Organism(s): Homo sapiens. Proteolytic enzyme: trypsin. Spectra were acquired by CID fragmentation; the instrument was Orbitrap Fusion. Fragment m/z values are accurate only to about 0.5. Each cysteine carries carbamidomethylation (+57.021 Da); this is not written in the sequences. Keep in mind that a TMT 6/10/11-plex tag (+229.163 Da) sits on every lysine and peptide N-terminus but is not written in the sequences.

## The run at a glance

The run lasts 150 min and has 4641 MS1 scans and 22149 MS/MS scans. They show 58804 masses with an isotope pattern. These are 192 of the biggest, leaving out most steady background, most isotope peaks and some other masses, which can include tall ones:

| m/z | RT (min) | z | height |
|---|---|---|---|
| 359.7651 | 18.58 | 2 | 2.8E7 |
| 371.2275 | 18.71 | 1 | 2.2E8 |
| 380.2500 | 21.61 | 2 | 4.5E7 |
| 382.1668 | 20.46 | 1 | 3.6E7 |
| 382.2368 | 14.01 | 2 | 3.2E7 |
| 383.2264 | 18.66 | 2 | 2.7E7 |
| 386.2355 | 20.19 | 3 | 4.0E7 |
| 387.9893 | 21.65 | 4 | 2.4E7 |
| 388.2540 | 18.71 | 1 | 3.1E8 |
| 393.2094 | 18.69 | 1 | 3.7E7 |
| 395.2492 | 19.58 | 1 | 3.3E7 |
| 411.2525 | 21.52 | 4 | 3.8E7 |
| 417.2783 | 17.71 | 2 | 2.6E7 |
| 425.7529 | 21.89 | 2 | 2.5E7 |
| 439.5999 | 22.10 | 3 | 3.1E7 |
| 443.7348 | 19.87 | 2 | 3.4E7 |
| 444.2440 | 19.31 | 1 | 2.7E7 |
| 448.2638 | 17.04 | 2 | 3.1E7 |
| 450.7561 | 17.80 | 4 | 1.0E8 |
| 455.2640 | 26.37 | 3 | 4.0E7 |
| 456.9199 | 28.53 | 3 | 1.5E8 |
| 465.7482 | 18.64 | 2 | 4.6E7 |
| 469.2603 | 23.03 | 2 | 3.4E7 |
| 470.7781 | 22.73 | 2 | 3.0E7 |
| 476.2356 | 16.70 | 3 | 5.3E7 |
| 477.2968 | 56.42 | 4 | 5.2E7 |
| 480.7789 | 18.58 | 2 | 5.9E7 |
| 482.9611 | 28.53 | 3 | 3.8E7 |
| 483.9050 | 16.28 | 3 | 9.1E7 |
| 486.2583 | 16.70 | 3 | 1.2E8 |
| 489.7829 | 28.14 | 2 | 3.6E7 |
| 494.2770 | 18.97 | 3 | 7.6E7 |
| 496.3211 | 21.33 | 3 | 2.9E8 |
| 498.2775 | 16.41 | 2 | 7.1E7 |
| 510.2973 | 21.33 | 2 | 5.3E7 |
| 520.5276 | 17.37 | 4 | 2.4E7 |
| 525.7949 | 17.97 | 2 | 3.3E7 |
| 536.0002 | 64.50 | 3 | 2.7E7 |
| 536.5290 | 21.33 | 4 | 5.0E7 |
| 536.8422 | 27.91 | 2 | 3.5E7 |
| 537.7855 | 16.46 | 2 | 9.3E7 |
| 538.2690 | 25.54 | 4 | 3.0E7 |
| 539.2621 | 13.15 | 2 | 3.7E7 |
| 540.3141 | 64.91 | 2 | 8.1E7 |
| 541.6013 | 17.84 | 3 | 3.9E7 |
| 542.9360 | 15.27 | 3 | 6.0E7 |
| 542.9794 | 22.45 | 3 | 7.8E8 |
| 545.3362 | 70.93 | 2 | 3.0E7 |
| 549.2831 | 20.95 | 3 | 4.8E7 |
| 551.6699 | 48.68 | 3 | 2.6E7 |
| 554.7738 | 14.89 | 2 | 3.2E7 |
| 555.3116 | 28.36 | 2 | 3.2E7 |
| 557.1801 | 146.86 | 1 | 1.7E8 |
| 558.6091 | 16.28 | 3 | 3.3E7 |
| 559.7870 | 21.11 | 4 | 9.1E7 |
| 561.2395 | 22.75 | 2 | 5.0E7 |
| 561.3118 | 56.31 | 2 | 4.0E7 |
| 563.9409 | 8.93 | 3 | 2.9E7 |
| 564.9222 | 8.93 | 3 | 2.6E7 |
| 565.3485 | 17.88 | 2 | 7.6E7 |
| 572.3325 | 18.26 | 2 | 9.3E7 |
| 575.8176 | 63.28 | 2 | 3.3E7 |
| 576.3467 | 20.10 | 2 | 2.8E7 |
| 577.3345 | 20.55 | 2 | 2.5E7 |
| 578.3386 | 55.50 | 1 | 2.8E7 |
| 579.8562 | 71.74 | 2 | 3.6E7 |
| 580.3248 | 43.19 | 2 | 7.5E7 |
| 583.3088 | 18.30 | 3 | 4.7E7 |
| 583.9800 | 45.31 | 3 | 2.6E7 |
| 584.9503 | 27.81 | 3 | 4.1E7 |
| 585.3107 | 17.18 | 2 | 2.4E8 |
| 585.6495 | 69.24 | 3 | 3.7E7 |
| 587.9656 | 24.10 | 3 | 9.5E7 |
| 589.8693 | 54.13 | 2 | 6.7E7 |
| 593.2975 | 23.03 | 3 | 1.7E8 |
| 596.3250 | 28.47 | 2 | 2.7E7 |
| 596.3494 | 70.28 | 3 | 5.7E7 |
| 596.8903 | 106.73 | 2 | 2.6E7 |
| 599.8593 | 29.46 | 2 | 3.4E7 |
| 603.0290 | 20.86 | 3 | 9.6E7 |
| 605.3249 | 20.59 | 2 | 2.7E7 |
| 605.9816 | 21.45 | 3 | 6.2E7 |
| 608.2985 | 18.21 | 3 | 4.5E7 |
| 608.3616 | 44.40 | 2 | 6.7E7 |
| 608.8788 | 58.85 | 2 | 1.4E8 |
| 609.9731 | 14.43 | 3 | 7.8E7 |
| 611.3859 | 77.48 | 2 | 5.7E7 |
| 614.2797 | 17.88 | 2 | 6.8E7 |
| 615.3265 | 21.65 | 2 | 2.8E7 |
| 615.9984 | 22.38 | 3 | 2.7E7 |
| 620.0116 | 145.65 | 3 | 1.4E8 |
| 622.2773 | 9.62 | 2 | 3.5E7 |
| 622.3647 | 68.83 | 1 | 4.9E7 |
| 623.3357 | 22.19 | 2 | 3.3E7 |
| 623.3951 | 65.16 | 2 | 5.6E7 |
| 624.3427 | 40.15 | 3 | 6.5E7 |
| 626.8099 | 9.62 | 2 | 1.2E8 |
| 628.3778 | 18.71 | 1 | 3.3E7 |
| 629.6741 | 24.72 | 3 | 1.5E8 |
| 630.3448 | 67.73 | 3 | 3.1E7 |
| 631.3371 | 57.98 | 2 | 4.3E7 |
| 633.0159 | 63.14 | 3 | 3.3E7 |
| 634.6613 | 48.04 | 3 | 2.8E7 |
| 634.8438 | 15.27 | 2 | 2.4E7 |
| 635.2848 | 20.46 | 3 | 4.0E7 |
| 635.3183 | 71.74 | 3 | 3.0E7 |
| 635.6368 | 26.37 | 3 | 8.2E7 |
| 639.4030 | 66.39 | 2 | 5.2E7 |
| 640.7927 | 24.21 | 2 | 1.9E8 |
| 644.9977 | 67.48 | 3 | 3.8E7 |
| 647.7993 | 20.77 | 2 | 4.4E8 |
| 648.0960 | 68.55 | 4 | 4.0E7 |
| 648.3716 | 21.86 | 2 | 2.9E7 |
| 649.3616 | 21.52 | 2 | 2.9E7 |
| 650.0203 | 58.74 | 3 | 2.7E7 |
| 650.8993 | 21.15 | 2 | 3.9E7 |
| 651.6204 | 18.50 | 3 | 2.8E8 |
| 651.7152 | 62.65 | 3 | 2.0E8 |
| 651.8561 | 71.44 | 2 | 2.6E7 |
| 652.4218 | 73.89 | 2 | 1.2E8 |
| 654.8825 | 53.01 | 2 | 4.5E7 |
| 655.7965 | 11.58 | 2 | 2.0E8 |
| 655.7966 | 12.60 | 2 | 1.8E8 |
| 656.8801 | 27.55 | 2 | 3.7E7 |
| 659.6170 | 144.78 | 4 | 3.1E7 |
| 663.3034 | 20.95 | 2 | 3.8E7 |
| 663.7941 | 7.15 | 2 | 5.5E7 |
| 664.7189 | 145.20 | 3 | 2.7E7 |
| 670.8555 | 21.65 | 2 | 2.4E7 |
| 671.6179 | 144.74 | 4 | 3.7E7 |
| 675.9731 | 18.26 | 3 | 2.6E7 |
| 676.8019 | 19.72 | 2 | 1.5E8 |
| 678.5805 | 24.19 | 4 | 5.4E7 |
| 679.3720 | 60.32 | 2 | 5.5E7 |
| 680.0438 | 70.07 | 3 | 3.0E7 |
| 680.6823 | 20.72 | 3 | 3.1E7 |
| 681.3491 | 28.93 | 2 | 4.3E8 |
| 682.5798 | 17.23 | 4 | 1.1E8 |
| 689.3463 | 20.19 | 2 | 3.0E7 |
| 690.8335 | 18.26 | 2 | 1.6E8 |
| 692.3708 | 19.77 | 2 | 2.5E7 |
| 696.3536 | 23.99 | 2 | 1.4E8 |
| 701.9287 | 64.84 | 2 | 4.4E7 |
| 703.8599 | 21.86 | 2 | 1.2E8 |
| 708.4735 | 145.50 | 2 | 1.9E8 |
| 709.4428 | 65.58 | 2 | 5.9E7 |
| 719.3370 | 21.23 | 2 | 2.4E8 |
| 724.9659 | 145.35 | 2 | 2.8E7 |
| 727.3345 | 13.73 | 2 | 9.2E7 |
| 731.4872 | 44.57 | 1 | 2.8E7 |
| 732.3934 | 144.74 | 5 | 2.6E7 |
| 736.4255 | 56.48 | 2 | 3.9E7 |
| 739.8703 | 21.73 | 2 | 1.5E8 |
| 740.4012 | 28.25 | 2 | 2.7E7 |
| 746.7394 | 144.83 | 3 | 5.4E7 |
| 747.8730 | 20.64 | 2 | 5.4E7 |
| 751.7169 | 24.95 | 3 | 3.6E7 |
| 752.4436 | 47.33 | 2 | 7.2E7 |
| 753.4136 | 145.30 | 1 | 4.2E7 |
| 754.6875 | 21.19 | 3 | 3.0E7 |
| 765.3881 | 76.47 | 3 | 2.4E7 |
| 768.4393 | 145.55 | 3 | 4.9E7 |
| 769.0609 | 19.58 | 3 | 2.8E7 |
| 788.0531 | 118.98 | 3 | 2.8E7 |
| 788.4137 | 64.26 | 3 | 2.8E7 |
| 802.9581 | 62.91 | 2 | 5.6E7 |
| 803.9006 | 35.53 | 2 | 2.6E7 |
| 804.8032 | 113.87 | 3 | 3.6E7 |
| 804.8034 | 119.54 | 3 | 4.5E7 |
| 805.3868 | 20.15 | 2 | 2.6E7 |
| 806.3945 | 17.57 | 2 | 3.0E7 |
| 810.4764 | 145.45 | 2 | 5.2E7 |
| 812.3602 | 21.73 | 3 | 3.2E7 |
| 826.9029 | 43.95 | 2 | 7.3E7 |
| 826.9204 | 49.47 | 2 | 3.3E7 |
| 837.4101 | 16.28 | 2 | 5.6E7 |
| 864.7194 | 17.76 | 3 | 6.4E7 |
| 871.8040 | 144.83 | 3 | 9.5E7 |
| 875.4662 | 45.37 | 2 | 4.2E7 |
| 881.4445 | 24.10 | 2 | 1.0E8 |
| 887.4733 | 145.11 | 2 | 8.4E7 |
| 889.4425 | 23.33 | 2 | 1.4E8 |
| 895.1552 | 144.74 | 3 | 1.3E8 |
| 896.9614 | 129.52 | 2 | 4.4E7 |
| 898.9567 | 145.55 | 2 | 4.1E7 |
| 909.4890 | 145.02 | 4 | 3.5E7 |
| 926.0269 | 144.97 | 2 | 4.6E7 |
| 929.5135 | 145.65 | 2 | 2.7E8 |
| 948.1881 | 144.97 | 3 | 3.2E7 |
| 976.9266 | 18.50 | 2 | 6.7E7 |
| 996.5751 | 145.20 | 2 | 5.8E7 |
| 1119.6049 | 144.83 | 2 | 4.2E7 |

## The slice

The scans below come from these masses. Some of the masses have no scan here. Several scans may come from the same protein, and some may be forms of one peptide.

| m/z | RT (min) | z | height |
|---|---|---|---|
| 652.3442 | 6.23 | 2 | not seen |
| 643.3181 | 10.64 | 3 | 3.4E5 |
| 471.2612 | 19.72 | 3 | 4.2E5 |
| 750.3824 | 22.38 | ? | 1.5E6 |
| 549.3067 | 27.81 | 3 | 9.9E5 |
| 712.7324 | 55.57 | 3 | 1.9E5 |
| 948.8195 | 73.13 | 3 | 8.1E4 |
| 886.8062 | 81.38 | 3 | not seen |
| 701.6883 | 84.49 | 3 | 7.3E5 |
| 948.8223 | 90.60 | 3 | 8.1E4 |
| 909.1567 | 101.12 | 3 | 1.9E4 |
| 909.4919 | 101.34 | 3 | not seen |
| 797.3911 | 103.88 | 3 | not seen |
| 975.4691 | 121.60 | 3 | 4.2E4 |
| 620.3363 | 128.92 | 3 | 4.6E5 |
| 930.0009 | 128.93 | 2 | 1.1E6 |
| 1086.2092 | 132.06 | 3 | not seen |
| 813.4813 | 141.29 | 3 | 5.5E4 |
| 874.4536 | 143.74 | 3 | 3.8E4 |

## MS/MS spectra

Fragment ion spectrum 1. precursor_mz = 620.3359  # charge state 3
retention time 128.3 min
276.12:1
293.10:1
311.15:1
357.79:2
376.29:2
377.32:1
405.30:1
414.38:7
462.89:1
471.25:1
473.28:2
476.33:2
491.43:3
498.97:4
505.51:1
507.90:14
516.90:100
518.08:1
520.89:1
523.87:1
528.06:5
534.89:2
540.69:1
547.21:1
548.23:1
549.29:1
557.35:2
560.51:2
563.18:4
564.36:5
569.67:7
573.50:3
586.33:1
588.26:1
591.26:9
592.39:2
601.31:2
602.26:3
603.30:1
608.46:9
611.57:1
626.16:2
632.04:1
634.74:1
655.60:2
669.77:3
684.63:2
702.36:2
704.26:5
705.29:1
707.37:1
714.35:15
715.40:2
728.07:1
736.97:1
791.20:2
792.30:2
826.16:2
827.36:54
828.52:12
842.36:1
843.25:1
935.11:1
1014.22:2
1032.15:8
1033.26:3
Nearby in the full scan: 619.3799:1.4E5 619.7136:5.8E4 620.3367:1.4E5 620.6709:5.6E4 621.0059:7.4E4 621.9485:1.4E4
Annotation: y5 at 591.26, y6 at 704.26, y7 at 791.20, y10^2 at 516.90, b4 at 714.35, b5 at 827.36, b7^2 at 491.43, b8^2 at 534.89, y10-H2O^2 at 507.90, y11-H2O^2 at 564.36, y5+i at 592.39, y6+i at 705.29, b4+i at 715.40, b5+i at 828.52
What it could be:
* IEELLPGSSIDAETR	99%

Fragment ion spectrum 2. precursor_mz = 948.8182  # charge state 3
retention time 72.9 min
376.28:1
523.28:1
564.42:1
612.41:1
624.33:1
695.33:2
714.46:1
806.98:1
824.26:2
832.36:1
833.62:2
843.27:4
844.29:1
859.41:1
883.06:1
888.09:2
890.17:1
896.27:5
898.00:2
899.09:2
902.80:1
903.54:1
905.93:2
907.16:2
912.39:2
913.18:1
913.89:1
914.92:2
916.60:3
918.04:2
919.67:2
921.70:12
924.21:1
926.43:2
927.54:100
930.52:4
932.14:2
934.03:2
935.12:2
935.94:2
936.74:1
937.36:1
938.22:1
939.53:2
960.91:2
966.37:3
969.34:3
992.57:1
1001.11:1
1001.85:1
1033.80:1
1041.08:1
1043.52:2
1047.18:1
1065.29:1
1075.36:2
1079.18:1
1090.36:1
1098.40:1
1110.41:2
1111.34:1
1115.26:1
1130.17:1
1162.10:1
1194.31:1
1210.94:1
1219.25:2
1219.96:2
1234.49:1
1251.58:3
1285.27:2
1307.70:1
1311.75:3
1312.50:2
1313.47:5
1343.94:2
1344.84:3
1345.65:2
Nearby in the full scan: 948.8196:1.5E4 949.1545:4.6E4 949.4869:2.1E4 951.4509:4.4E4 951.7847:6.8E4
Annotation: y4 at 695.33, y18^2 at 1251.58, b5 at 843.27, b5+i at 844.29
What it could be:
* INQEEQRPVQM[Oxidation]MYQEATFK	45%
* INQEEQRPVQMM[Oxidation]YQEATFK	45%

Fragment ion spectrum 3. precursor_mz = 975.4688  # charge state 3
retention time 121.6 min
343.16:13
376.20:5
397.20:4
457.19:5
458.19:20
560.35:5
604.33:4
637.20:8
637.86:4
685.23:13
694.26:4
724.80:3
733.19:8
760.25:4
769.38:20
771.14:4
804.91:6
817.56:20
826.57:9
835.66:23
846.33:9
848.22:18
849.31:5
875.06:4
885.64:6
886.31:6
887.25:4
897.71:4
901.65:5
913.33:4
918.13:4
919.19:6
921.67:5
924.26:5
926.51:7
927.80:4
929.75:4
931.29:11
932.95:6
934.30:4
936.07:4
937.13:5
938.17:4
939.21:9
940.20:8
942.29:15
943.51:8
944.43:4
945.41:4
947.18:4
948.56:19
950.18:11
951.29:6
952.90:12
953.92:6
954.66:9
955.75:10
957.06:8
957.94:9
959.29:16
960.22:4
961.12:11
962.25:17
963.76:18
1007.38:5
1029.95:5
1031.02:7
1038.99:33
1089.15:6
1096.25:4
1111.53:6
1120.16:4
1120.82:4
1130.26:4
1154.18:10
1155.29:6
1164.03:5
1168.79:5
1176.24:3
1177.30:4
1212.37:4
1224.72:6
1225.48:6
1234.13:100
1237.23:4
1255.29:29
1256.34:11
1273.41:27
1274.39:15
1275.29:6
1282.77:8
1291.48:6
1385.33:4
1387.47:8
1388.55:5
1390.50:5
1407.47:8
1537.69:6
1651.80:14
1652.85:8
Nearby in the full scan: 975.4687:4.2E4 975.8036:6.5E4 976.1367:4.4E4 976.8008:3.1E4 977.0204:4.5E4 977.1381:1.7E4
Annotation: y4 at 458.19, y6 at 685.23, y7 at 848.22, y8 at 961.12, y11 at 1273.41, y12 at 1387.47, y12^2 at 694.26, y15^2 at 835.66, y17^2 at 959.29, y20^2 at 1096.25, b3 at 457.19, b4 at 604.33, b5 at 733.19, b7 at 950.18, b8 at 1007.38, b9 at 1154.18, b10 at 1255.29, b13 at 1537.69, b13^2 at 769.38, b18^2 at 1038.99, b21^2 at 1234.13, b22^2 at 1291.48, y3 or y6^2 at 343.16, y7+i at 849.31, b7+i at 951.29, b9+i at 1155.29, b10+i at 1256.34, y11+i at 1274.39, y12+i at 1388.55
What it could be:
* GAVFEGCGM[Oxidation]TPNANPSQIYNIDPAR	99%

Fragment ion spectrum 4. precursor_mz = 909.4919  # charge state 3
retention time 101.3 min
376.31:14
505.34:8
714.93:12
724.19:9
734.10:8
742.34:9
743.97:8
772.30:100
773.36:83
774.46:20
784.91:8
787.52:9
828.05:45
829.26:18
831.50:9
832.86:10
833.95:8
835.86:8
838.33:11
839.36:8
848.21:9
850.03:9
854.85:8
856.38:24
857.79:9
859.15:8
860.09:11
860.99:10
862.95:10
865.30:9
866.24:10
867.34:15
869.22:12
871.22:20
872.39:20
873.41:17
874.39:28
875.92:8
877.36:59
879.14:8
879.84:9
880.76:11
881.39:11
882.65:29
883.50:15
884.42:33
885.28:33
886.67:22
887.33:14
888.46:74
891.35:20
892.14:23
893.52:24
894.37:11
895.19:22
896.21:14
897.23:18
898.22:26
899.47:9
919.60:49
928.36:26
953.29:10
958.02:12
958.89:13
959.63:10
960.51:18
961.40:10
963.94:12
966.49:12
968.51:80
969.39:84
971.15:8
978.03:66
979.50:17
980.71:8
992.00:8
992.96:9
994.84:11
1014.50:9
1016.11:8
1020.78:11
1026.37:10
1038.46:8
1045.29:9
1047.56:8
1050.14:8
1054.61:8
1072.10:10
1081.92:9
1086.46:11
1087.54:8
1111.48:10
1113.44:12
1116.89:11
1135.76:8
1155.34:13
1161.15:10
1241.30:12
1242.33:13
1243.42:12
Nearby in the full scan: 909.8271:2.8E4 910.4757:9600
Annotation: y1 at 376.31, y2 at 505.34, y5 at 772.30, y15^2 at 880.76, b5 at 838.33, b6 at 966.49, b13^2 at 828.05, b14^2 at 884.42, b17^2 at 1026.37, y13-H2O^2 at 734.10, y18-H2O^2 at 1050.14, b16-H2O^2 at 968.51
What it could be:
* LHEQTQFQGPSGDLSVPAVEK isolated at M+1	90%
* LHEQTQFQ[Deamidated]GPSGDLSVPAVEK	5%

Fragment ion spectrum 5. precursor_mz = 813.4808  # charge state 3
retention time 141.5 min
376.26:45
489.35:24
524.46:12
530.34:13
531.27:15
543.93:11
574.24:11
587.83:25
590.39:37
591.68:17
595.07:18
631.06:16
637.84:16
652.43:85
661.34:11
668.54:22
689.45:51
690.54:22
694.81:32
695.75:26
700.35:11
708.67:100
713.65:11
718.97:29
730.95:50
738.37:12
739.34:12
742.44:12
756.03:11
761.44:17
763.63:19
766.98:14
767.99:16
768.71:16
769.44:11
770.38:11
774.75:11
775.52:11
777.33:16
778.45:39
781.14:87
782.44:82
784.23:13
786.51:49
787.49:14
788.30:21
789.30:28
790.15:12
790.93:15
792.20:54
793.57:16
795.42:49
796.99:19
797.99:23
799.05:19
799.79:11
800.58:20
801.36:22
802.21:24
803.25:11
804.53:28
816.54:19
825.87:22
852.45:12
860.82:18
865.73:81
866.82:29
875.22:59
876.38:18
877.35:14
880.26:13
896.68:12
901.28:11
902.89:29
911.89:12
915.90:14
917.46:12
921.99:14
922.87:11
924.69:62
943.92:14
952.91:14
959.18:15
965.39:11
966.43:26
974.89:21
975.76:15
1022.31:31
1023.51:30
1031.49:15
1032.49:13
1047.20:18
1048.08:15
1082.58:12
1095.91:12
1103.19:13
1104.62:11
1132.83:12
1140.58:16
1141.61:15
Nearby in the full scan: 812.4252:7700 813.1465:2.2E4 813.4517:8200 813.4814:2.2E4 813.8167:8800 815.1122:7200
Annotation: y1 at 376.26, y2 at 489.35, y3 at 590.39, y4 at 689.45, y12^2 at 768.71, y15^2 at 1047.20, b9^2 at 708.67, b12^2 at 875.22, b13^2 at 924.69, y4+i at 690.54
What it could be:
* DKAESGQQLFSVVTLK isolated at M+1	80%
* DKAESGQQ[Deamidated]LFSVVTLK	15%

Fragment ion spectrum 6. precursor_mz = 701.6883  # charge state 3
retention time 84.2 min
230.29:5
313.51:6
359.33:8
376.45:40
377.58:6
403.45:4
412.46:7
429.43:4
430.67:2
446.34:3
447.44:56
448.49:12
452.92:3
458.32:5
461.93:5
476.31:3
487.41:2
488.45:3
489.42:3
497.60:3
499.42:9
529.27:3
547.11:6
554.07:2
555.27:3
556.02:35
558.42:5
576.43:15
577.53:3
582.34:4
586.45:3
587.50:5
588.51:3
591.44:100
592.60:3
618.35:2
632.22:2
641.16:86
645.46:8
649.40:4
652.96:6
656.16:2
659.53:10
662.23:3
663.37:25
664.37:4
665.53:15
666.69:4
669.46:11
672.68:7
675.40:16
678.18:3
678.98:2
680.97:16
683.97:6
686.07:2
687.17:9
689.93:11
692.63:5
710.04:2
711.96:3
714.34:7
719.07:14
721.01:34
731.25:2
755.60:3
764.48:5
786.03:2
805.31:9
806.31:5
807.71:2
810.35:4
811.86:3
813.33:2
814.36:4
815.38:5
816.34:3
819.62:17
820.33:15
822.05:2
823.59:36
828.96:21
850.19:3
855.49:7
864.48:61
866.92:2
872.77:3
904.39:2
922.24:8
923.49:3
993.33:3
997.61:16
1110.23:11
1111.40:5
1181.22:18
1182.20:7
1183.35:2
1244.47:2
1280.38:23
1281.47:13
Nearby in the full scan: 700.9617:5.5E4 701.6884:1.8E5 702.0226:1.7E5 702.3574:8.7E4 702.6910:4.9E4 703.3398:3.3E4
Annotation: y1 at 376.45, y2 at 447.44, y3 at 576.43, y4 at 663.37, y5 at 823.59, y7^2 at 497.60, y8^2 at 554.07, y10^2 at 656.16, b7 at 997.61, b7^2 at 499.42, b8^2 at 556.02, b9^2 at 591.44, b10^2 at 641.16, b11^2 at 721.01, b14^2 at 864.48, y1-NH3 at 359.33, y3-H2O at 558.42, y4-H2O at 645.46, y13-H2O^2 at 819.62, y1+i at 377.58, y2+i at 448.49, y3+i at 577.53, y4+i at 664.37
What it could be:
* AM[Oxidation]TEDGFLAVCSEAK	99%

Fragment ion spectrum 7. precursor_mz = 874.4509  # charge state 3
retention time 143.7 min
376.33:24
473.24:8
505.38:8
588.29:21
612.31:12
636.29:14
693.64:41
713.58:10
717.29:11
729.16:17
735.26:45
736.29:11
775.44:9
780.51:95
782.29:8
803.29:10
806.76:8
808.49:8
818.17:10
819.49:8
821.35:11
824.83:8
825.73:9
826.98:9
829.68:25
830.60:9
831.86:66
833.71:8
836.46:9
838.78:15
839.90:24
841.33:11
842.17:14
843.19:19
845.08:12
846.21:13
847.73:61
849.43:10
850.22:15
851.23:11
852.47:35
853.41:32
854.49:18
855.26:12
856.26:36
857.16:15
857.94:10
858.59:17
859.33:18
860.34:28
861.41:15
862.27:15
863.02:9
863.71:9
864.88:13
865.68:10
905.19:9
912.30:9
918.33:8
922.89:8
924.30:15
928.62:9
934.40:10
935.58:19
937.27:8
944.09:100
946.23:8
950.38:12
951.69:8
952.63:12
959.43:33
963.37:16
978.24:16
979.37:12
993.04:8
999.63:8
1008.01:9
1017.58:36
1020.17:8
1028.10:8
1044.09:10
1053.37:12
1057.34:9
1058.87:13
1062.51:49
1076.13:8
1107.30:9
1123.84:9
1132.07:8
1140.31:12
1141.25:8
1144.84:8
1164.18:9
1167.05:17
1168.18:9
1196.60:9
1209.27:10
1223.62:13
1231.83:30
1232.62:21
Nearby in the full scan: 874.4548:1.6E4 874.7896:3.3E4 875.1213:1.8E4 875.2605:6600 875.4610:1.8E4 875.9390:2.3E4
Annotation: y1 at 376.33, y2 at 505.38, y3 at 636.29, y4 at 735.26, y6 at 963.37, y7 at 1062.51, y11^2 at 775.44, y12^2 at 831.86, y15^2 at 1017.58, b2 at 473.24, b3 at 588.29, b6 at 959.43, b11^2 at 780.51, b14^2 at 944.09, b17^2 at 1123.84, y4+i at 736.29
What it could be:
* NEDELELRESDVIDVMEK	99%

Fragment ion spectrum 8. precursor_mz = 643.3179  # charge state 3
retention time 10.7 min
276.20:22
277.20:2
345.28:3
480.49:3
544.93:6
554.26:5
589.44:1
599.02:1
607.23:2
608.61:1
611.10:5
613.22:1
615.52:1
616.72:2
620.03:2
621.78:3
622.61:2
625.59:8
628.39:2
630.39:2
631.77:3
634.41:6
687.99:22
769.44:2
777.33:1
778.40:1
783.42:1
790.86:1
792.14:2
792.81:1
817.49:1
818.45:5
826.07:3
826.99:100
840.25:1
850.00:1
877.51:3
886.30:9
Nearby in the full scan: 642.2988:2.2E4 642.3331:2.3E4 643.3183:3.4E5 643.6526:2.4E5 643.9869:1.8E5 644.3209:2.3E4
Annotation: y2 at 276.20, y4 at 554.26, b1 at 345.28, b5^2 at 544.93, b7^2 at 630.39, b8^2 at 687.99, b10^2 at 826.99, b11^2 at 877.51
What it could be:
* DQKEEGNDYDTR	99%

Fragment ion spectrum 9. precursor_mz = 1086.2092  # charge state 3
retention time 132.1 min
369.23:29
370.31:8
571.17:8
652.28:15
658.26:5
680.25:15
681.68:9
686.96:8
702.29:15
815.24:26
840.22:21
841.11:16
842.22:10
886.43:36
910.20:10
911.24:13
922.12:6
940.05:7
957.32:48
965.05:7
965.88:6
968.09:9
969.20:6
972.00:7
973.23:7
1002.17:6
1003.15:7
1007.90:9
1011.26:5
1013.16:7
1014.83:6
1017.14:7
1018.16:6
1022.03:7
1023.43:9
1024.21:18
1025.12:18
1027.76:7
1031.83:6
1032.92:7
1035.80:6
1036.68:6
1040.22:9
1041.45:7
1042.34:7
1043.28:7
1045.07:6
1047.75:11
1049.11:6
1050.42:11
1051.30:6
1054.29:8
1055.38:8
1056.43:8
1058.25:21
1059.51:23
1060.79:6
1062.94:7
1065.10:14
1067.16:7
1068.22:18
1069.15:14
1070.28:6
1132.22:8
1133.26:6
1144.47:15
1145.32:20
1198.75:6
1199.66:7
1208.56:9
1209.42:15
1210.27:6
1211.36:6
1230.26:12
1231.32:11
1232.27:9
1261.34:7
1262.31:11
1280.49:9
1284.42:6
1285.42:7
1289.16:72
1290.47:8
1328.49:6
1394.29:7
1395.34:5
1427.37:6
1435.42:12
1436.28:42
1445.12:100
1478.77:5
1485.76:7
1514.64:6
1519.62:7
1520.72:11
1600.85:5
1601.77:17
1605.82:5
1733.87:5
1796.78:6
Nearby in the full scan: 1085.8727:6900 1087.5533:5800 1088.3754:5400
Annotation: y6 at 680.25, y7 at 840.22, y10 at 1209.42, y18^2 at 1062.94, b9 at 1132.22, b15^2 at 911.24, b17^2 at 1024.21, b19^2 at 1145.32, b21^2 at 1289.16, b24^2 at 1445.12, y11-H2O at 1290.47, b8-NH3 at 1058.25, b24-H2O^2 at 1435.42, b9+i at 1133.26, y10+i at 1210.27
What it could be:
* VVSN[Deamidated]VCEGGVDMQQSQVQLQCPLTPPR	45%
* VVSNVCEGGVDMQQSQVQLQCPLTPPR isolated at M+1	20%
* VVSNVCEGGVDMQ[Deamidated]QSQVQLQCPLTPPR	5%

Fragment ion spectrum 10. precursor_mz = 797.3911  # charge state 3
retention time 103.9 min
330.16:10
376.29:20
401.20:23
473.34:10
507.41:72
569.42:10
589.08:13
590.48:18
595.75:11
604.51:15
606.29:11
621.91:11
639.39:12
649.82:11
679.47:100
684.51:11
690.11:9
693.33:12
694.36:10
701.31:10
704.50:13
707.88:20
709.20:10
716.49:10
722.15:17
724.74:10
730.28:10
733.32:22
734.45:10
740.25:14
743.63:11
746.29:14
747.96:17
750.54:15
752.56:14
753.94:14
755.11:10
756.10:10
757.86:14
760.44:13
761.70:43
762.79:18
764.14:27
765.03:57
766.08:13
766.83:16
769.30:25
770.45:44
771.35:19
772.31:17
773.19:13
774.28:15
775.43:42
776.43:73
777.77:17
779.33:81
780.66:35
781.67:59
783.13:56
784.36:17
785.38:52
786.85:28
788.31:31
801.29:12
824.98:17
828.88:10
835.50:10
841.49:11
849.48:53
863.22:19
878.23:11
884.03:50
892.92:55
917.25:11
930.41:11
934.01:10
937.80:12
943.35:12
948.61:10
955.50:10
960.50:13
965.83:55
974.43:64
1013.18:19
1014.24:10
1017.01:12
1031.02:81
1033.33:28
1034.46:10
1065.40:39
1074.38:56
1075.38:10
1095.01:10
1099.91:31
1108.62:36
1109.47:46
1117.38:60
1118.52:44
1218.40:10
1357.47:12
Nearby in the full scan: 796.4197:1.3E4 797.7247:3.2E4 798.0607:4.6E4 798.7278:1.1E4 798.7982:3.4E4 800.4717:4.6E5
Annotation: y3 at 330.16, y5 at 606.29, y6 at 693.33, b4 at 801.29, b4^2 at 401.20, b6^2 at 507.41, b8^2 at 621.91, b9^2 at 679.47, b10^2 at 707.88, b13^2 at 849.48, b14^2 at 892.92, b15^2 at 974.43, b16^2 at 1031.02, b17^2 at 1074.38
What it could be:
* NWRDPDQTDGLGLSYLSSH	99%

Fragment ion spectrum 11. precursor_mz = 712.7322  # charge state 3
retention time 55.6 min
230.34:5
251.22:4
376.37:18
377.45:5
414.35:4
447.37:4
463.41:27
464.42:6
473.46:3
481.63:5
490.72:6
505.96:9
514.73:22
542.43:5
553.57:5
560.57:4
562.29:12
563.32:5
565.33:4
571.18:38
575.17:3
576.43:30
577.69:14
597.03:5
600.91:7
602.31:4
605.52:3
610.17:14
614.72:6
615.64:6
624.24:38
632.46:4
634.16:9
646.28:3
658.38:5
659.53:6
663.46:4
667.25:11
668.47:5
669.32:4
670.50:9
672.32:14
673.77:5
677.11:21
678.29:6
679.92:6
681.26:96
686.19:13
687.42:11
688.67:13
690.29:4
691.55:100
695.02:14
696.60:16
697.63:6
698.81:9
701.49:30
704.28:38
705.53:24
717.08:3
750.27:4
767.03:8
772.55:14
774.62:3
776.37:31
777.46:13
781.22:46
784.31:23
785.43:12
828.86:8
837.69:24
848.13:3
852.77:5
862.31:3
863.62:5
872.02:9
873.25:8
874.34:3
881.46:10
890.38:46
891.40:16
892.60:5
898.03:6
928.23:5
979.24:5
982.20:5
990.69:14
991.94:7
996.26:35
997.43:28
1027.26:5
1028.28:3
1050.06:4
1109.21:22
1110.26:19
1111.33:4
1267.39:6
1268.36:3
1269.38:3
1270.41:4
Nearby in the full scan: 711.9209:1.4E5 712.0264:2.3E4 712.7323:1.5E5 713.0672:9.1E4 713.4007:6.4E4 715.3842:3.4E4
Annotation: y1 at 376.37, y2 at 463.41, y3 at 576.43, y4 at 705.53, y5 at 776.37, y6 at 890.38, y7^2 at 514.73, y8^2 at 571.18, y10^2 at 677.11, b2 at 414.35, b3 at 542.43, b4 at 670.50, b5 at 784.31, b6 at 881.46, b7 at 996.26, b9^2 at 624.24, b10^2 at 681.26, b12^2 at 781.22, b13^2 at 837.69, b14-H2O^2 at 872.02, y1+i at 377.45, y2+i at 464.42, y5+i at 777.46, b5+i at 785.43, y6+i at 891.40, b7+i at 997.43
What it could be:
* LAQQNPDLHNAELSK	99%

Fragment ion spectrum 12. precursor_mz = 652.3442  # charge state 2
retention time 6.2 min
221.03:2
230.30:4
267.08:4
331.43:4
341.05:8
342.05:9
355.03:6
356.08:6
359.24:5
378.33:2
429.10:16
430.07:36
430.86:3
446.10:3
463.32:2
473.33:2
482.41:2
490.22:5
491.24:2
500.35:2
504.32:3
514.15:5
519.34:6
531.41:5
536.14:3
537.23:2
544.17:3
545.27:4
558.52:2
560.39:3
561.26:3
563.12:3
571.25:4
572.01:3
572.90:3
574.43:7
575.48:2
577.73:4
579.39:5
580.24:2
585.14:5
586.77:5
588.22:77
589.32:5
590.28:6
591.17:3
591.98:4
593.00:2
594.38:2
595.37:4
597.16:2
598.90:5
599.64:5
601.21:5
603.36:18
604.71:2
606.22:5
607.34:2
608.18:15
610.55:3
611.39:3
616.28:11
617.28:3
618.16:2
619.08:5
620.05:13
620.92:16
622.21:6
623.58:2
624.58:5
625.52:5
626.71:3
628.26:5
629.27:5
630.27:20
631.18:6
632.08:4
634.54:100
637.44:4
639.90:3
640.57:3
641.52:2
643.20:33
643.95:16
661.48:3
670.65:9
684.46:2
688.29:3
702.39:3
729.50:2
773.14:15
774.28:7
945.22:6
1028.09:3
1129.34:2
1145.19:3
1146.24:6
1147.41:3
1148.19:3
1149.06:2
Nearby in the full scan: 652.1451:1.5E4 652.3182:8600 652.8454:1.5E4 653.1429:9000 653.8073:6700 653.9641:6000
Annotation: b1 at 359.24, b4 at 601.21, b5 at 702.39, b6 at 773.14, precursor-H2O^2 at 643.20, b6+i at 774.28
What it could be:
* EGGQTAPASTR	90%

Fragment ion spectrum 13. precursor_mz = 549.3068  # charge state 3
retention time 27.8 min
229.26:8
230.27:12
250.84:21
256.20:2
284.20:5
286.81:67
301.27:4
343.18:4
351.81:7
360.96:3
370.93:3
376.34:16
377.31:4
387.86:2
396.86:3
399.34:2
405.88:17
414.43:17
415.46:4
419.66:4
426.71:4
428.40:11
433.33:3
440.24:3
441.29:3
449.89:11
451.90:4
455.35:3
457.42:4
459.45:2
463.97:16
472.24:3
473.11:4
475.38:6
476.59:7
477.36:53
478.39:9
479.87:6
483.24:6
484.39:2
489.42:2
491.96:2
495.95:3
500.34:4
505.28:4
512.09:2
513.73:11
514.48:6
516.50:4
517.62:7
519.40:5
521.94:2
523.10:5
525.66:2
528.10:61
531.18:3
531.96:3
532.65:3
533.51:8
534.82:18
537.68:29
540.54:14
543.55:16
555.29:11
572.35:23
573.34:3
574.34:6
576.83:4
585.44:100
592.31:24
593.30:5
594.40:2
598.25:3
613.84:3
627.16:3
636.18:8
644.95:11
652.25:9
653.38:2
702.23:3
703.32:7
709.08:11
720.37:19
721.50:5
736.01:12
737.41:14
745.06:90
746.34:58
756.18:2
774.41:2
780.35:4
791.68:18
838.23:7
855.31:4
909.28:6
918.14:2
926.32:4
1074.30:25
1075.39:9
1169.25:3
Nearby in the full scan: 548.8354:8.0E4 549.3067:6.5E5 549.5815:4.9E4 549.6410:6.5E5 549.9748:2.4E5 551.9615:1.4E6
Annotation: y1 at 376.34, y2 at 477.36, y3 at 592.31, y4 at 720.37, y5 at 791.68, y6^2 at 489.42, y7^2 at 537.68, b1 at 301.27, b2 at 457.42, b2^2 at 229.26, b3 at 572.35, b3^2 at 286.81, b5^2 at 428.40, b6^2 at 463.97, b7^2 at 528.10, b8^2 at 585.44, b9^2 at 636.18, b3-NH3 at 555.29, b4-NH3 at 652.25, precursor-H2O^3 at 543.55, y1+i at 377.31, y2+i at 478.39, b3+i at 573.34, y3+i at 593.30, b4-NH3+i at 653.38, y4+i at 721.50
What it could be:
* ARDPWAQDTK	99%

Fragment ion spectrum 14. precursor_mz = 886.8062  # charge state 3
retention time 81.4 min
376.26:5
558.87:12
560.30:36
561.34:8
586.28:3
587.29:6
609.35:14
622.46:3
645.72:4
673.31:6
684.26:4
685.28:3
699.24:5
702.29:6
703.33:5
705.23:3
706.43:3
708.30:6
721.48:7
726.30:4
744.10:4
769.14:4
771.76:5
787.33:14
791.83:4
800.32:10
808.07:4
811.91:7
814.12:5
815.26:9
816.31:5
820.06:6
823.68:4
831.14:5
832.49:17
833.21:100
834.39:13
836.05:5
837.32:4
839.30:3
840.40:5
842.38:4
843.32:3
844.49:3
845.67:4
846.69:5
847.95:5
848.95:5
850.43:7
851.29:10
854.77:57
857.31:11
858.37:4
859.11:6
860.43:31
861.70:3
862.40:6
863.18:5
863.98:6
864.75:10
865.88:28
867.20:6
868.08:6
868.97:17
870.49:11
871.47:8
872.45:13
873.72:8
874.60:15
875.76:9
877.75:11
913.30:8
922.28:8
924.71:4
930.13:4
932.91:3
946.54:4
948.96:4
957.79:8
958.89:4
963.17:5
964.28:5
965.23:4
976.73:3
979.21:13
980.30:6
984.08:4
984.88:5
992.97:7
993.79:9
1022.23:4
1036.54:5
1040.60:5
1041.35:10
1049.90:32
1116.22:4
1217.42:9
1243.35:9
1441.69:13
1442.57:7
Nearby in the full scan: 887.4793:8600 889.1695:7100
Annotation: y1 at 376.26, y3 at 560.30, y4 at 673.31, y6 at 815.26, y10 at 1243.35, y12 at 1441.69, y13^2 at 771.76, y14^2 at 840.40, b7 at 979.21, b8^2 at 558.87, b9 at 1217.42, b9^2 at 609.35, b11^2 at 708.30, b13^2 at 800.32, b14^2 at 864.75, b15^2 at 922.28, b16^2 at 957.79, b17^2 at 993.79, b18^2 at 1049.90, y5-H2O at 726.30, y7-NH3 or b15-H2O^2 at 913.30, y3+i at 561.34, y6+i at 816.31, b7+i at 980.30, y12+i at 1442.57
What it could be:
* SPSTTYLHTPTPSEDAAIPSK	99%

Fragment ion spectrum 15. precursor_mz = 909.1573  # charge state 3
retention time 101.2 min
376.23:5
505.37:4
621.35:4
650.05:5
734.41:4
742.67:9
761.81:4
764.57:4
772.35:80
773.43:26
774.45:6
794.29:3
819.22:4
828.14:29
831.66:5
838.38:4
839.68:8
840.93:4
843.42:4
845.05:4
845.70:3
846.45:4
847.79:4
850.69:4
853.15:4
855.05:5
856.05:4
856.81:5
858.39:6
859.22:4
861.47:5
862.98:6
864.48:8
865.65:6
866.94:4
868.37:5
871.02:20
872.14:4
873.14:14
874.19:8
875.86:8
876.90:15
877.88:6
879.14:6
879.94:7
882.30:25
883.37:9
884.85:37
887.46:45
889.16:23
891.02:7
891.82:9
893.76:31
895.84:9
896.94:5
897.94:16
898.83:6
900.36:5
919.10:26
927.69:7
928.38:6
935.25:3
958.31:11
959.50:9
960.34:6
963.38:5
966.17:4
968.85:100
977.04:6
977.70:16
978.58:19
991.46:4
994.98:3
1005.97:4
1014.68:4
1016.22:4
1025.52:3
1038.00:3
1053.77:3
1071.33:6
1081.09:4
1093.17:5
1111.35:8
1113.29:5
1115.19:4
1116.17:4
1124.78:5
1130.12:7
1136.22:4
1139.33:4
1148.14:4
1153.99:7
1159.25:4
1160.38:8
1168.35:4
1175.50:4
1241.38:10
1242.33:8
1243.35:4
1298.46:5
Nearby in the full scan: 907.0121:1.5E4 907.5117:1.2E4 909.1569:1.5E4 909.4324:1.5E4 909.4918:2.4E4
Annotation: y5 at 772.35, y7 at 958.31, y13^2 at 742.67, b5 at 838.38, b7 at 1113.29, b8 at 1241.38, b9 at 1298.46, b13^2 at 828.14, b14^2 at 884.85, b16^2 at 977.70, b15-H2O^2 or b15-NH3^2 at 919.10, b16-NH3^2 or b16-H2O^2 at 968.85, y5+i at 773.43, b8+i at 1242.33
What it could be:
* LHEQTQFQGPSGDLSVPAVEK	99%

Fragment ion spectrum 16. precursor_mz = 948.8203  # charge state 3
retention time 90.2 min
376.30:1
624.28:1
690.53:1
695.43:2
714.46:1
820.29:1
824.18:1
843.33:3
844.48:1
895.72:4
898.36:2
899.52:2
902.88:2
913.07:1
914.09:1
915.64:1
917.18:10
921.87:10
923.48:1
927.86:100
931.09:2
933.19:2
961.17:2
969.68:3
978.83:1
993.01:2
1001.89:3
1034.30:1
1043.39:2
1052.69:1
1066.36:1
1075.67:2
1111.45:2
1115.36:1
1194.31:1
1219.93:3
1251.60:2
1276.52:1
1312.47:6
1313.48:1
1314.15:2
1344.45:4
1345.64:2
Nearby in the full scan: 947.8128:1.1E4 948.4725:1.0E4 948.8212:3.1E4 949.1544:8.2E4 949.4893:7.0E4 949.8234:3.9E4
Annotation: y4 at 695.43, b5 at 843.33, b15^2 at 1075.67, b5+i at 844.48
What it could be:
* INQEEQRPVQMM[Oxidation]YQEATFK	50%
* INQEEQRPVQM[Oxidation]MYQEATFK	40%

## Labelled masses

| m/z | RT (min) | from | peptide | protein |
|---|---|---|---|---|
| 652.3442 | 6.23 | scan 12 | EGGQTAPASTR | GSN |
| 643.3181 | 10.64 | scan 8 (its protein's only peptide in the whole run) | DQKEEGNDYDTR | YTHDC1 (rests on one peptide) |
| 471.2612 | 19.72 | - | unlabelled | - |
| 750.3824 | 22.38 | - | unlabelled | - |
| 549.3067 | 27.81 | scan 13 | ARDPWAQDTK | CHAF1A |
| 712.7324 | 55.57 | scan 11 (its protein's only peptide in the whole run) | LAQQNPDLHNAELSK | SOX17 (rests on one peptide) |
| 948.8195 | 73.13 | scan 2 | INQEEQRPVQM[Oxidation]MYQEATFK (site uncertain) | SERPINB9 |
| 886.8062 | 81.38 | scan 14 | SPSTTYLHTPTPSEDAAIPSK | CHAF1A |
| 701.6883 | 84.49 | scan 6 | AM[Oxidation]TEDGFLAVCSEAK | ASNS |
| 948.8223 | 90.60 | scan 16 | INQEEQRPVQMM[Oxidation]YQEATFK (site uncertain) | SERPINB9 |
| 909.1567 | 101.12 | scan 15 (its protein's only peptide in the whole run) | LHEQTQFQGPSGDLSVPAVEK | RIMS2 (rests on one peptide) |
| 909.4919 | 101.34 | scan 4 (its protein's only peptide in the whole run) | LHEQTQFQGPSGDLSVPAVEK isolated at M+1 | RIMS2 (rests on one peptide) |
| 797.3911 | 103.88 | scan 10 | NWRDPDQTDGLGLSYLSSH | GSN |
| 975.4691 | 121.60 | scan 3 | GAVFEGCGM[Oxidation]TPNANPSQIYNIDPAR | SARS2 |
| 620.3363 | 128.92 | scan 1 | IEELLPGSSIDAETR | SERPINB9 |
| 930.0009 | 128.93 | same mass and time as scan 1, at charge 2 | IEELLPGSSIDAETR | SERPINB9 |
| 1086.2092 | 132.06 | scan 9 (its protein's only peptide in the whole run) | VVSN[Deamidated]VCEGGVDMQQSQVQLQCPLTPPR (only a guess) | SORCS2, if the peptide is right (rests on one peptide) |
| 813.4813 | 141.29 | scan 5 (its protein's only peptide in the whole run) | DKAESGQQLFSVVTLK isolated at M+1 (uncertain) | FAT3 (rests on one peptide) |
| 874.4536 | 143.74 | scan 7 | NEDELELRESDVIDVMEK | SORBS2 |

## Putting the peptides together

- Scans 1, 2 and 16: 2 peptides of Serpin B9 (SERPINB9, P50453). These scans cover residues 144-158 and 187-205 of its 376 residues.
- Scans 10 and 12: 2 peptides of Gelsolin (GSN, P06396). These scans cover residues 395-413 and 554-564 of its 782 residues.
- Scans 13 and 14: 2 peptides of Chromatin assembly factor 1 subunit A (CHAF1A, Q13111). These scans cover residues 583-592 and 775-795 of its 956 residues.